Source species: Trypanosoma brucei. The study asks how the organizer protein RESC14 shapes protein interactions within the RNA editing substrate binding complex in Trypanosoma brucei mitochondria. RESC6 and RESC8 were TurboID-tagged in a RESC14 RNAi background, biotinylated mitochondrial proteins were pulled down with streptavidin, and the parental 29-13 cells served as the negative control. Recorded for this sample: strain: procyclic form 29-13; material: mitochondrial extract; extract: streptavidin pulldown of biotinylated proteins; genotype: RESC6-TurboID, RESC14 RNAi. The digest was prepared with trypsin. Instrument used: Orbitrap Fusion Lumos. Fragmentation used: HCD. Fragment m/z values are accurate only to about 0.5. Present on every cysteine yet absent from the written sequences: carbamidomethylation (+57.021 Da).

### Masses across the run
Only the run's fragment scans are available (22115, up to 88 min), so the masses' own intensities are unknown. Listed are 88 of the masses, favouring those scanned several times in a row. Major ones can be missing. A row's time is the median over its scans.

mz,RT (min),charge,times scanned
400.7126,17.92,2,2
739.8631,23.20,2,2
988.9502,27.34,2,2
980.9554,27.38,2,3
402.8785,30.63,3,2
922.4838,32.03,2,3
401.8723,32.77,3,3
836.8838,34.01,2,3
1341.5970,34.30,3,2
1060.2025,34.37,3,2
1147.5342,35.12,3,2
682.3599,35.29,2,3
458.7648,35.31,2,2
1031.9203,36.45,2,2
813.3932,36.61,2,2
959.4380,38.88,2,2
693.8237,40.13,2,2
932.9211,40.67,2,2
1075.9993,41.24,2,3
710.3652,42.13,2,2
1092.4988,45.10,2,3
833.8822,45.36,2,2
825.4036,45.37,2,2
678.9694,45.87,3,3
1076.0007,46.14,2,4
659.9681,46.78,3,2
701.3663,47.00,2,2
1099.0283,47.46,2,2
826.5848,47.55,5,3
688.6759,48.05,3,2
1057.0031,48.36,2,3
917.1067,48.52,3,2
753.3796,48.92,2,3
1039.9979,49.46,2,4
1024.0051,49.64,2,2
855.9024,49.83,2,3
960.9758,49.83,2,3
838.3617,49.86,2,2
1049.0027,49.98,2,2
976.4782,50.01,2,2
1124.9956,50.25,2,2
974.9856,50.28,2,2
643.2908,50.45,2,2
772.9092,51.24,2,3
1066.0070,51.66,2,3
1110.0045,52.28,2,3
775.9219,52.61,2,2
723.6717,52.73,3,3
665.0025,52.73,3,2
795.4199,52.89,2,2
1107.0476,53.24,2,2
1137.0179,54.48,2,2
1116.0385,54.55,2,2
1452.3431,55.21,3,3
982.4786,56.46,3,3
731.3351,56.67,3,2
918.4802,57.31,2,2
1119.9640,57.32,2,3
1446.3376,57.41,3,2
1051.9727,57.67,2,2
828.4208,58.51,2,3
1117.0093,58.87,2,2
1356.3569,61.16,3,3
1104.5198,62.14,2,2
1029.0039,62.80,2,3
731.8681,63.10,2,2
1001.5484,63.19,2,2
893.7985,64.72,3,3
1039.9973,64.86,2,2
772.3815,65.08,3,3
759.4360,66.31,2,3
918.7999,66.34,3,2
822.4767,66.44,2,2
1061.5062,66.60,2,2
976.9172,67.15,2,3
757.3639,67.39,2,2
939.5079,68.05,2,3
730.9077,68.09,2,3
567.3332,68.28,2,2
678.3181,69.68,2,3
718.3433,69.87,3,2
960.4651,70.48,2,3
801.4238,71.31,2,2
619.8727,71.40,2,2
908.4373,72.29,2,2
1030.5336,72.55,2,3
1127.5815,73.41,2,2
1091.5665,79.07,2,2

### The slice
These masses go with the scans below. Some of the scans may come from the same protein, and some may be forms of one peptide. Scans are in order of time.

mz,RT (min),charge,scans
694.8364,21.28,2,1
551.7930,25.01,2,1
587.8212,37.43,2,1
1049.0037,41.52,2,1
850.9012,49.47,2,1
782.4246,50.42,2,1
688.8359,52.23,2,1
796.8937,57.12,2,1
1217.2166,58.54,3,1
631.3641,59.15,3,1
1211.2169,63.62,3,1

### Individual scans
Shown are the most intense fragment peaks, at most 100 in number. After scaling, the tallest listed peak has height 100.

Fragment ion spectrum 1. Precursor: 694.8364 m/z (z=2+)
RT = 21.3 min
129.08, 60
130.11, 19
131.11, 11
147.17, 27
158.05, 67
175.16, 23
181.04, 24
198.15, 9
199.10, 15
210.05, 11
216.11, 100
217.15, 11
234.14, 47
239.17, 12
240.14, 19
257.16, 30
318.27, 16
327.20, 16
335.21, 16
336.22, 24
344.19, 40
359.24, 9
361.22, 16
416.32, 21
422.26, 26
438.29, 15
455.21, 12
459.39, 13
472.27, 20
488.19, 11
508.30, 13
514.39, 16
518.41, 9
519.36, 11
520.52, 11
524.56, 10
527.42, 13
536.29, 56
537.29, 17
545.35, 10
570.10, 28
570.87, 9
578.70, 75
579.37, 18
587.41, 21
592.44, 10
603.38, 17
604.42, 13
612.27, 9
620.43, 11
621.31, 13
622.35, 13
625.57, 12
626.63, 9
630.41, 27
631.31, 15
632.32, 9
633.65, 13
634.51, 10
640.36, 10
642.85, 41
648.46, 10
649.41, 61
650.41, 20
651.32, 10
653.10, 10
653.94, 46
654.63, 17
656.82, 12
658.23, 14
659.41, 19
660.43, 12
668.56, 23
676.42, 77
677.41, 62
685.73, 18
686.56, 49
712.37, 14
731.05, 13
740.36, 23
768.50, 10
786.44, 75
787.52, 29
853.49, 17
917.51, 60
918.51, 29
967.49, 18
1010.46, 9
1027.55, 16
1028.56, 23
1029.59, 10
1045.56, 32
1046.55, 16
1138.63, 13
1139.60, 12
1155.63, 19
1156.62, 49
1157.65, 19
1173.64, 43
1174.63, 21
Best hit: SQQQMHLNSTSK
Confidence in the match: very high, 99%
From: EngB-type G domain-containing protein (Tb07.22O10.800, Q57XL1)
Matched peaks: y1-H2O+ 129.08, y1+ 147.17, b2-H2O+ 198.15, b2-NH3+ 199.10, b2+ 216.11, y2+ 234.14, b3-NH3+ 327.20, y3+ 335.21, b3+ 344.19, y4+ 422.26, b4-NH3+ 455.21, y8++ 459.39, b4+ 472.27, y5+ 536.29, y5+ 13C 537.29, y10++ 587.41, b5+ 603.38, y6+ 649.41, y6+ 13C 650.41, b6+ 740.36, y7+ 786.44, y7+ 13C 787.52, b7+ 853.49, y8+ 917.51, y8+ 13C 918.51, b8+ 967.49, y9-H2O+ 1027.55, y9-NH3+ 1028.56, y9-NH3+ 13C 1029.59, y9+ 1045.56, y9+ 13C 1046.55, b10+ or y10-H2O+ 1155.63, y10-NH3+ 1156.62, y10-NH3+ 13C 1157.65, y10+ 1173.64, y10+ 13C 1174.63

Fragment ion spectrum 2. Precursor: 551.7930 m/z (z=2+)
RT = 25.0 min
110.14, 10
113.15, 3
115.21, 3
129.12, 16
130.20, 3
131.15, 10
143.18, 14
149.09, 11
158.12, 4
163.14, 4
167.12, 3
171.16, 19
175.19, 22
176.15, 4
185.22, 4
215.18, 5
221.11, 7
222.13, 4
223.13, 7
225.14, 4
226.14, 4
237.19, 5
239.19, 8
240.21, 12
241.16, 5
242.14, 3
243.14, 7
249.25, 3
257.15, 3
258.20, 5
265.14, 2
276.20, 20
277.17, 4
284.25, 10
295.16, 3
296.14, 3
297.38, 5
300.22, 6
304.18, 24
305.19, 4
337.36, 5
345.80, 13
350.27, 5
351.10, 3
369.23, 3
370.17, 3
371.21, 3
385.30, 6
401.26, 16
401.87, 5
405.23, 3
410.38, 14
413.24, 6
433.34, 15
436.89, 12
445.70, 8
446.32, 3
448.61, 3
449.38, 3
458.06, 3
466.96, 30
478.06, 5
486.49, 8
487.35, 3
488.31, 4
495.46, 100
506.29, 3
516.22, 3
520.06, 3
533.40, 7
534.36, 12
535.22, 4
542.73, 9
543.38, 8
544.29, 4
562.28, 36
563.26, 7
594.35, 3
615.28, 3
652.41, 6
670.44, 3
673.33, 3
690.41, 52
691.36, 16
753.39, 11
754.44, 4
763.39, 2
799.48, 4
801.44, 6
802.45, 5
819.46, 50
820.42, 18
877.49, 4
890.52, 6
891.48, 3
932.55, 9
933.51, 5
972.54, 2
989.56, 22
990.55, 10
Best hit: LGLEKEEER
Confidence in the match: very high, 99%
From: EngB-type G domain-containing protein (Tb07.22O10.800, Q57XL1)
Matched peaks: a2+ 143.18, y1-NH3+ 158.12, b2+ 171.16, y1+ 175.19, b3+ 284.25, y2+ 304.18, y5++ 345.80, y6-H2O++ 401.26, y6++ 410.38, b4+ 413.24, y3+ 433.34, y7++ 466.96, y8++ 495.46, p-H2O++ 542.73, y4+ 562.28, y4+ 13C 563.26, b6-H2O+ 652.41, b6+ 670.44, y5-NH3+ 673.33, y5+ 690.41, y5+ 13C 691.36, b7+ 799.48, y6-H2O+ 801.44, y6+ 819.46, y6+ 13C 820.42, y7+ 932.55, y7+ 13C 933.51, y8-NH3+ 972.54, y8+ 989.56, y8+ 13C 990.55

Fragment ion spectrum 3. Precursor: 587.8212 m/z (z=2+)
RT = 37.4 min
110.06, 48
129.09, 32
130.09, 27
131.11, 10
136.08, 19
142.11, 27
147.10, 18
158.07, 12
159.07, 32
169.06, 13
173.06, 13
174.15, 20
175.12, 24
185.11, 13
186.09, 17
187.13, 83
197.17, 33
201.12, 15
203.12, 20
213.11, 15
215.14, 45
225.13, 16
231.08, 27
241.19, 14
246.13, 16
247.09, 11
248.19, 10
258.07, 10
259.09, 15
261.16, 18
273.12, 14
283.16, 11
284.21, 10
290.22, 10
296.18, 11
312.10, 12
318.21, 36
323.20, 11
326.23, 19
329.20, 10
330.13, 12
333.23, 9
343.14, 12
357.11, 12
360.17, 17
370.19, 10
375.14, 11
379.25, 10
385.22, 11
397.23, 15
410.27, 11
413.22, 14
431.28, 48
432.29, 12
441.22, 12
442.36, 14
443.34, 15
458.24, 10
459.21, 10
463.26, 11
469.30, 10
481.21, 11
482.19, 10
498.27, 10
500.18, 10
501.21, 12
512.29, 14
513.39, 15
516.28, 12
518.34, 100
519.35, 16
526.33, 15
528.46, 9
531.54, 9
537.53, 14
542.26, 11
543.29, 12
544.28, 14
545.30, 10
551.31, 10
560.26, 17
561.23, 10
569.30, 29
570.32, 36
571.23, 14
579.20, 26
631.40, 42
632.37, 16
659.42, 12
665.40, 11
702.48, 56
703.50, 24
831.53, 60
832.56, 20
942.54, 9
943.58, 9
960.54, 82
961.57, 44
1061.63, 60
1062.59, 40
Best hit: ITEEAISLGNK
Confidence in the match: very high, 99%
From: EngB-type G domain-containing protein (Tb07.22O10.800, Q57XL1)
Matched peaks: y1-H2O+ 129.09, y1+ 147.10, a2+ 187.13, b2-H2O+ 197.17, b2+ 215.14, y2+ 261.16, y3+ 318.21, b3-H2O+ 326.23, y4+ 431.28, y4+ 13C 432.29, y5+ 518.34, y5+ 13C 519.35, b5-H2O+ 526.33, b5+ 544.28, y6+ 631.40, y6+ 13C 632.37, y7+ 702.48, y7+ 13C 703.50, y8+ 831.53, y8+ 13C 832.56, y9-H2O+ 942.54, y9+ 960.54, y9+ 13C 961.57, y10+ 1061.63, y10+ 13C 1062.59

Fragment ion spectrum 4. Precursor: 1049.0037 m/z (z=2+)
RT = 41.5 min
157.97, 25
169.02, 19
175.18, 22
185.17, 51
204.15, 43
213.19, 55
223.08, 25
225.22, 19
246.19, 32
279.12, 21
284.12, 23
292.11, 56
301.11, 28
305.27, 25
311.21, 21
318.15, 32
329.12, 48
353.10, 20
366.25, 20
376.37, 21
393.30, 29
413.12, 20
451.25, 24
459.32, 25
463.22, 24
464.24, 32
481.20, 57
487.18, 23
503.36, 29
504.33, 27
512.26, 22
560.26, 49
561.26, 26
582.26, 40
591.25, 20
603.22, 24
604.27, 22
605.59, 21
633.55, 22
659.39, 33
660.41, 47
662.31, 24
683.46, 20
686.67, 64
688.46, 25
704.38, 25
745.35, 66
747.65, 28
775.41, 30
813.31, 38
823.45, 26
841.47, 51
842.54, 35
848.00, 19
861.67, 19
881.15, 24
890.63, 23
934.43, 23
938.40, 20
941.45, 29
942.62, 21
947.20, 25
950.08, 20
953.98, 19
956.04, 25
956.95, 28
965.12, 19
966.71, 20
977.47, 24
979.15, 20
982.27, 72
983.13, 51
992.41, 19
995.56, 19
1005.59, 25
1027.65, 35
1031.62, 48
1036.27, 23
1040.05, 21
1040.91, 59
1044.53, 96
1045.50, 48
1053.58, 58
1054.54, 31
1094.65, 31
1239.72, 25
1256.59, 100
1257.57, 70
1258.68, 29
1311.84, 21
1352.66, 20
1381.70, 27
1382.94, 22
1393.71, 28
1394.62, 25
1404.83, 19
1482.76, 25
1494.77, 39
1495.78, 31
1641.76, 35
Best hit: VLYQVTHPDPSDYTYNGK
Confidence in the match: very high, 99%
From: EngB-type G domain-containing protein (Tb07.22O10.800, Q57XL1)
Matched peaks: a2+ 185.17, y2+ 204.15, b2+ 213.19, y3+ 318.15, b3+ 376.37, y4-H2O+ 463.22, y4-NH3+ 464.24, y4+ 481.20, b4-NH3+ 487.18, b4+ 504.33, y5+ 582.26, b5+ 603.22, b6+ 704.38, y6+ 745.35, b7-H2O+ 823.45, b7+ 841.47, b7+ 13C 842.54, y15++ 861.67, b15++ 890.63, b8+ 938.40, p-H2O++ 1040.05, y9+ 1044.53, y9+ 13C 1045.50, b9+ 1053.58, b9+ 13C 1054.54, y11+ 1256.59, y11+ 13C 1257.57, b12+ 1352.66, y12+ 1393.71, y12+ 13C 1394.62, y13+ 1494.77, y13+ 13C 1495.78

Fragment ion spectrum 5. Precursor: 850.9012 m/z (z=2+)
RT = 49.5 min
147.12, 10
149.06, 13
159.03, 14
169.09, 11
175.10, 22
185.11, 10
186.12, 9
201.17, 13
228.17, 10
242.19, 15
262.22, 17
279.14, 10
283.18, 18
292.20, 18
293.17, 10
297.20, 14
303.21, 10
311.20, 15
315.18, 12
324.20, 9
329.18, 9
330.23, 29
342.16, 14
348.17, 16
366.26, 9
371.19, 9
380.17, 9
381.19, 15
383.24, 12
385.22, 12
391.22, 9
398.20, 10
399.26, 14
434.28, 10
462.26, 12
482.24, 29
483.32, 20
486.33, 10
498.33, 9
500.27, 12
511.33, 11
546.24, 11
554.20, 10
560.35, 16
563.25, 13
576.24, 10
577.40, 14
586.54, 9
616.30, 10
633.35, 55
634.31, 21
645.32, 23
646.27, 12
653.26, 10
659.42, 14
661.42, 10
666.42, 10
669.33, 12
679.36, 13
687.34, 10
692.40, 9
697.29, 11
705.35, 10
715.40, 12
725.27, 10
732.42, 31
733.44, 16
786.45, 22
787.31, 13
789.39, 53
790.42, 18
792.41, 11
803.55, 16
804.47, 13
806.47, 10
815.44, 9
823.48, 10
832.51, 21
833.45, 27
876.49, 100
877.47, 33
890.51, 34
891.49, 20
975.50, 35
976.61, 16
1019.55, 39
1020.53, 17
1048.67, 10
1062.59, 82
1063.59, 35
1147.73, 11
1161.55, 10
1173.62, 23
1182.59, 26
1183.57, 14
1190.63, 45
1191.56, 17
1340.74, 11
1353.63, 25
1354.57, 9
Best hit: LSFYQSVSPEQ(deam)MQR
Confidence in the match: high, 95%
From: EngB-type G domain-containing protein (Tb07.22O10.800, Q57XL1)
Matched peaks: y1+ 175.10, b2+ 201.17, y2+ 303.21, b3-H2O+ 330.23, b3+ 348.17, y3+ 434.28, b4+ 511.33, y4-NH3+ 546.24, y4+ 563.25, y5+ 692.40, y6+ 789.39, y6+ 13C 790.42, y7+ 876.49, y7+ 13C 877.47, y8+ 975.50, y8+ 13C 976.61, y9+ 1062.59, y9+ 13C 1063.59, y10+ 1190.63, y10+ 13C 1191.56, y11+ 1353.63, y11+ 13C 1354.57

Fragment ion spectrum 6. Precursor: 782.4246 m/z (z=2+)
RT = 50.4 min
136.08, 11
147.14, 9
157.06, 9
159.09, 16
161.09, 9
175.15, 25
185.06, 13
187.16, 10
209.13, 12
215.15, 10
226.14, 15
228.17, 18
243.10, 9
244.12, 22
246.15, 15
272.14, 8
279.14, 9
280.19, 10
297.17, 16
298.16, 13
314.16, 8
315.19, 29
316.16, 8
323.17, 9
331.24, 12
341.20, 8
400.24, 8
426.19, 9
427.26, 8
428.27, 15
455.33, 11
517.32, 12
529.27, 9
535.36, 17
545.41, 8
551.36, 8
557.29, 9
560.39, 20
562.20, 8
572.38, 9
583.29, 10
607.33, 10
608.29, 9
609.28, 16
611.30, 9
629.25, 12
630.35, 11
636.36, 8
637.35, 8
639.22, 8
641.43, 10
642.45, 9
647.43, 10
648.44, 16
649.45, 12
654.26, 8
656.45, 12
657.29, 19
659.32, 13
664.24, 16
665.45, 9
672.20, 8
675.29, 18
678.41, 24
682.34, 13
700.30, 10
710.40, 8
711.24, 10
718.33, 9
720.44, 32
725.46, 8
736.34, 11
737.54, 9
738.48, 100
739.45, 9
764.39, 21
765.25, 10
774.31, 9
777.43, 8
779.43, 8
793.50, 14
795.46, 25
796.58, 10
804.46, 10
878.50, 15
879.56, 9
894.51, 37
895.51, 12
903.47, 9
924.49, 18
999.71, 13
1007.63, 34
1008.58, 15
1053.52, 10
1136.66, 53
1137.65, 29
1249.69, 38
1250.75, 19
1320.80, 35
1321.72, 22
Best hit: DKAIELTDAYLGVR
Confidence in the match: very high, 99%
From: EngB-type G domain-containing protein (Tb07.22O10.800, Q57XL1)
Matched peaks: Y immonium 136.08, y1+ 175.15, b2-H2O+ 226.14, b2+ 244.12, b3-H2O+ 297.17, y3-NH3+ 314.16, b3+ 315.19, y3+ 331.24, a4+ 400.24, b4+ 428.27, b5+ 557.29, y5+ 607.33, y6+ 678.41, y7+ 793.50, y8+ 894.51, y8+ 13C 895.51, y9+ 1007.63, y9+ 13C 1008.58, y10+ 1136.66, y10+ 13C 1137.65, y11+ 1249.69, y11+ 13C 1250.75, y12+ 1320.80, y12+ 13C 1321.72

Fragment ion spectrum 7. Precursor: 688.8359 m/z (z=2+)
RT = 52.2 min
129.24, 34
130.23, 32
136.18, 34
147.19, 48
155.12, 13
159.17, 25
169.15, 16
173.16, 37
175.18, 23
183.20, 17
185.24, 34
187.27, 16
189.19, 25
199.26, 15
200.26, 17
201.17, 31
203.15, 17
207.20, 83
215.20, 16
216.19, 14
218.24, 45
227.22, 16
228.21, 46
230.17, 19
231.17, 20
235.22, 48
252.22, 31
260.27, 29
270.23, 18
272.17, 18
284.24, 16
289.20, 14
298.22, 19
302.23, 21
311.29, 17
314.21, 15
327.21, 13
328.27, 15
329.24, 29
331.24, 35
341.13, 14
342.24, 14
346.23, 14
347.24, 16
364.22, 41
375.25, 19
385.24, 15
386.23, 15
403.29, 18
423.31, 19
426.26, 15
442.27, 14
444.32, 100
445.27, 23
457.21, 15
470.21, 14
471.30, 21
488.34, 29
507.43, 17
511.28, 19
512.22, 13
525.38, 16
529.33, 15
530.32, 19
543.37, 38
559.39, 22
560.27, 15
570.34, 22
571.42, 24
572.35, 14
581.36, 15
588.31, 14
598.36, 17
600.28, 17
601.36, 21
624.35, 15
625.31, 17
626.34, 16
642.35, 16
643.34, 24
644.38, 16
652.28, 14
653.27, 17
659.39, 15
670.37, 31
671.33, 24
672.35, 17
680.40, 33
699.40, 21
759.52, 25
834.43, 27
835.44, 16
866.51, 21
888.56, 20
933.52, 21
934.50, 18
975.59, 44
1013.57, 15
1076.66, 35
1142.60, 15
Best hit: SFEFWHVPEAK
Confidence in the match: very high, 99%
From: Succinate dehydrogenase subunit (Tb06.4M18.1060, Q584Q7)
Matched peaks: y1-H2O+ 129.24, y1+ 147.19, W immonium 159.17, y2-NH3+ 201.17, a2+ 207.20, y2+ 218.24, b2+ 235.22, y3-H2O+ 329.24, b3-H2O+ 346.23, y3+ 347.24, b3+ 364.22, y4-H2O+ 426.26, y4+ 444.32, y4+ 13C 445.27, y8++ 507.43, b4+ 511.28, y5-H2O+ 525.38, y5+ 543.37, y6+ 680.40, b6+ 834.43, b6+ 13C 835.44, y7+ 866.51, b7+ 933.52, y8+ 1013.57, y9+ 1142.60

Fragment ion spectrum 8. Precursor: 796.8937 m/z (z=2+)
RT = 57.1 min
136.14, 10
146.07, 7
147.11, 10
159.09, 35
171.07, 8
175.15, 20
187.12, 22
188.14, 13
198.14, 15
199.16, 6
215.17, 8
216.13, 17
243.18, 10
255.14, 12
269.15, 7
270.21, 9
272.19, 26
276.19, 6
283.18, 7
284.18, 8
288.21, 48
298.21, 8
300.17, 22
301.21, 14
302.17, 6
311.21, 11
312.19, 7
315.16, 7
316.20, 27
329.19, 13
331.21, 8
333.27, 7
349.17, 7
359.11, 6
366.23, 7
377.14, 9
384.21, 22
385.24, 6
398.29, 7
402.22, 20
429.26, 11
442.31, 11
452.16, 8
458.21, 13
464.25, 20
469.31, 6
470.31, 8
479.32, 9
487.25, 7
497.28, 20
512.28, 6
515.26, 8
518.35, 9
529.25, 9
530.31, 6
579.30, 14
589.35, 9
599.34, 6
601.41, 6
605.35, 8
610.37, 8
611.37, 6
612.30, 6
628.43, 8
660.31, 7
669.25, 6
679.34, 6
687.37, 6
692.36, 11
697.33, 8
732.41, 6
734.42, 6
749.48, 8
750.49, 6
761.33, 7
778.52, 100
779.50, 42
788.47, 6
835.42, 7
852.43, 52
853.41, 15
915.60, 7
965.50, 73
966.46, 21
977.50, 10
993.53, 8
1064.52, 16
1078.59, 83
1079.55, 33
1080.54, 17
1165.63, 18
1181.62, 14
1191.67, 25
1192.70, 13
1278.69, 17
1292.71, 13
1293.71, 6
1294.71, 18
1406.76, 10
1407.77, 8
Best hit: SVNTLLLCIDCER
Confidence in the match: very high, 99%
From: EngB-type G domain-containing protein (Tb07.22O10.800, Q57XL1)
Matched peaks: a2+ 159.09, y1+ 175.15, b2+ 187.12, b3-H2O+ 283.18, b3-NH3+ 284.18, b3+ 301.21, b4-H2O+ 384.21, b4+ 402.22, y3+ 464.25, a5+ 487.25, b5-H2O+ 497.28, b5+ 515.26, y4+ 579.30, b6-H2O+ 610.37, b6+ 628.43, y5+ 692.36, y6-NH3+ 835.42, y6+ 852.43, y6+ 13C 853.41, y7+ 965.50, y7+ 13C 966.46, y8+ 1078.59, y8+ 13C 1079.55, y9+ 1191.67, y9+ 13C 1192.70, y10+ 1292.71, y10+ 13C 1293.71, y11+ 1406.76, y11+ 13C 1407.77

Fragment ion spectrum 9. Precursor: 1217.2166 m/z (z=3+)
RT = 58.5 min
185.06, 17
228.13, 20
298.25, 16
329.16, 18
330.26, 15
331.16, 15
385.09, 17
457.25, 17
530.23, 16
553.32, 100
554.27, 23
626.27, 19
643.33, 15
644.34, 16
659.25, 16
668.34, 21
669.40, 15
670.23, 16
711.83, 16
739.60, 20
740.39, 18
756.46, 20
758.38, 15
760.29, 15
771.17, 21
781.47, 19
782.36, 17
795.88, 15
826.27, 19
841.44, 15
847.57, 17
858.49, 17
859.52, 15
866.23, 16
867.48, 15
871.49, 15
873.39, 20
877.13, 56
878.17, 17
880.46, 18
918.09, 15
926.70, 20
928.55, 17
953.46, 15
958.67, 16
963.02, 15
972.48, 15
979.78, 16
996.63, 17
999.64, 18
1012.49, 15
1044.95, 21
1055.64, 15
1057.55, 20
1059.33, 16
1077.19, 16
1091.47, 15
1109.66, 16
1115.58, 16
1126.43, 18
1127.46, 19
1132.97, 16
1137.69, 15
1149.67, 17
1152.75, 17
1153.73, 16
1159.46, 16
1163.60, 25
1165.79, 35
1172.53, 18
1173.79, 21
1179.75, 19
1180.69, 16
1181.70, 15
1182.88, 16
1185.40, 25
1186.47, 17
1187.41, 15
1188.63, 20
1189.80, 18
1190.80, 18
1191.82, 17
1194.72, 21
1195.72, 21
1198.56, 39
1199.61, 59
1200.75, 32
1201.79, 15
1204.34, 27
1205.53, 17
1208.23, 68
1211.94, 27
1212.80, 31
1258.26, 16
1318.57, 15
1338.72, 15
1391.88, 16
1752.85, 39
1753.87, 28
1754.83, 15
Best hit: LALM(ox)DADSGCASDVLCTVPDTTDDDIVLDPSHGR selected as M+2
Confidence in the match: high, 90%
From: EngB-type G domain-containing protein (Tb07.22O10.800, Q57XL1)
Matched peaks: b2+ 185.06, b3+ 298.25, y5+ 553.32, y5+ 13C 554.27, y6+ 668.34, y7+ 781.47, y16++ 877.13, y8+ 880.46, y17++ 926.70, b12+ 1208.23, b23++ 1212.80, y12+ 1338.72, y16+ 1752.85, y16+ 13C 1753.87

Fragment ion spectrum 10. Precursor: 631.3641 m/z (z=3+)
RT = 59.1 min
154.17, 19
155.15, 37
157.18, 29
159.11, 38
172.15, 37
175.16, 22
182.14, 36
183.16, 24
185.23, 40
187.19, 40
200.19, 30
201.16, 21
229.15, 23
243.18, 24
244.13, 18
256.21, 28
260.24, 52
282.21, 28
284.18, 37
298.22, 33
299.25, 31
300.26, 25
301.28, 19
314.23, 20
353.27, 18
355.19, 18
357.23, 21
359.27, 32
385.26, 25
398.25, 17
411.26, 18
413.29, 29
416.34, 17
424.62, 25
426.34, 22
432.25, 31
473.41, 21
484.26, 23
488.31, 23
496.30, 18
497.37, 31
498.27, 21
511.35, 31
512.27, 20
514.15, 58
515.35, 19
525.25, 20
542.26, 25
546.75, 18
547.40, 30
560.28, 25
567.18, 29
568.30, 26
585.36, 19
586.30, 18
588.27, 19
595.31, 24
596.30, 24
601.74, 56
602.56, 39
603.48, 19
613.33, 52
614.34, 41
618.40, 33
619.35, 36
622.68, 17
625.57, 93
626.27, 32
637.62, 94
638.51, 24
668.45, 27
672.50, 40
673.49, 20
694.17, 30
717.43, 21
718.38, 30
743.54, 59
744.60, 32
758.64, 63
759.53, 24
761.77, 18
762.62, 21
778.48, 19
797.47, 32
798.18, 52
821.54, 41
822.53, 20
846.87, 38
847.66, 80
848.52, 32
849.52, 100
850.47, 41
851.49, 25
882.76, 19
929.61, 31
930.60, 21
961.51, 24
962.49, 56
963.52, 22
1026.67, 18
Best hit: QAVAARPTAPWAALEVLK
Confidence in the match: very high, 99%
From: EngB-type G domain-containing protein (Tb07.22O10.800, Q57XL1)
Matched peaks: W immonium 159.11, a2+ 172.15, b2+ 200.19, y2+ 260.24, b3-NH3+ 282.21, b4-NH3+ 353.27, y3+ 359.27, b8++ 398.25, y4+ 488.31, y9++ 514.15, p-H2O+++ 625.57, y6+ 672.50, y6+ 13C 673.49, y7+ 743.54, y7+ 13C 744.60, b8-NH3+ 778.48, y15++ 797.47, y16++ 846.87, y17++ 882.76, y8+ 929.61, y8+ 13C 930.60, y9+ 1026.67

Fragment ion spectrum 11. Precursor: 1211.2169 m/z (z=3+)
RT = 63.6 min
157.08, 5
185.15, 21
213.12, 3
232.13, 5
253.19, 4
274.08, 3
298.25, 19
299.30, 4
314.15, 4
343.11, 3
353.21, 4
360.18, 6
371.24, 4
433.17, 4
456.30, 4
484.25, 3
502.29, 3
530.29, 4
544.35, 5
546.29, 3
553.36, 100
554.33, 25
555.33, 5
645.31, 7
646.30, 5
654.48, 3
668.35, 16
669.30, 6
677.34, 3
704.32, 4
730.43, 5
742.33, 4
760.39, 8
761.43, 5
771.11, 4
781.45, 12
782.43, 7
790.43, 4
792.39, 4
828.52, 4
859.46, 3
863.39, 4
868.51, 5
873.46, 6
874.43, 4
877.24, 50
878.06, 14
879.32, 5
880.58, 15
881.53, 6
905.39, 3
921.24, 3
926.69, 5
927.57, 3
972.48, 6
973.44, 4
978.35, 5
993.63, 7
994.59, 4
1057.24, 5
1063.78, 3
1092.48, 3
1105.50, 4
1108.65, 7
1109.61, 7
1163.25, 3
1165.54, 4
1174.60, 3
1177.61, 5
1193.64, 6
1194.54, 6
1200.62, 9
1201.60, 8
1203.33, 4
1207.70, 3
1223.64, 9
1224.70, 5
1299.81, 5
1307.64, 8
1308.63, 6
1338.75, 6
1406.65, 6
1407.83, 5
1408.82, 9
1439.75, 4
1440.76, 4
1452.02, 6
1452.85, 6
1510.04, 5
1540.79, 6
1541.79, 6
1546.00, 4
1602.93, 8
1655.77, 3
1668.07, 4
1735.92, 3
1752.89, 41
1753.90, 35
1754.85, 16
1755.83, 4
Best hit: LALMDADSGCASDVLCTVPDTTDDDIVLDPSHGR
Confidence in the match: very high, 99%
From: EngB-type G domain-containing protein (Tb07.22O10.800, Q57XL1)
Matched peaks: b2+ 185.15, y2+ 232.13, b3+ 298.25, y4+ 456.30, b5+ 544.35, y5+ 553.36, y5+ 13C 554.33, y6+ 668.35, y6+ 13C 669.30, b7+ 730.43, b15++ 760.39, y7+ 781.45, y7+ 13C 782.43, y16++ 877.24, y8+ 880.58, y8+ 13C 881.53, y17++ 926.69, y9+ 993.63, y9+ 13C 994.59, y19++ 1057.24, b11+ 1105.50, y10+ 1108.65, y21++ 1163.25, b12-H2O+ 1174.60, y11+ 1223.64, y11+ 13C 1224.70, y24++ 1299.81, b13+ 1307.64, b13+ 13C 1308.63, y12+ 1338.75, b14+ 1406.65, b14+ 13C 1407.83, y13+ 1439.75, y13+ 13C 1440.76, y14+ 1540.79, y14+ 13C 1541.79, y15+ 1655.77, y16+ 1752.89, y16+ 13C 1753.90

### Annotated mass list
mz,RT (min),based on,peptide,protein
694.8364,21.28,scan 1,SQQQMHLNSTSK,Tb07.22O10.800
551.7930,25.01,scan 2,LGLEKEEER,Tb07.22O10.800
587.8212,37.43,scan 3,ITEEAISLGNK,Tb07.22O10.800
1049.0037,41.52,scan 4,VLYQVTHPDPSDYTYNGK,Tb07.22O10.800
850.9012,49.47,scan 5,LSFYQSVSPEQ(deam)MQR,Tb07.22O10.800
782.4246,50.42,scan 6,DKAIELTDAYLGVR,Tb07.22O10.800
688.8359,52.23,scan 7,SFEFWHVPEAK,Succinate dehydrogenase subunit (Q584Q7)
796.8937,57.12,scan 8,SVNTLLLCIDCER,Tb07.22O10.800
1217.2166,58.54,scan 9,LALM(ox)DADSGCASDVLCTVPDTTDDDIVLDPSHGR selected as M+2,Tb07.22O10.800
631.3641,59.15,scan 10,QAVAARPTAPWAALEVLK,Tb07.22O10.800
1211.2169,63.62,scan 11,LALMDADSGCASDVLCTVPDTTDDDIVLDPSHGR,Tb07.22O10.800

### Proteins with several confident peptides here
- Scans 1, 2, 3, 4, 5, 6, 8, 9, 10 and 11: 9 peptides of EngB-type G domain-containing protein (Tb07.22O10.800, Q57XL1). These scans cover residues 39-72, 122-139, 151-161, 258-271, 309-322, 324-336, 440-448, 785-802 and 860-871 of its 900 residues.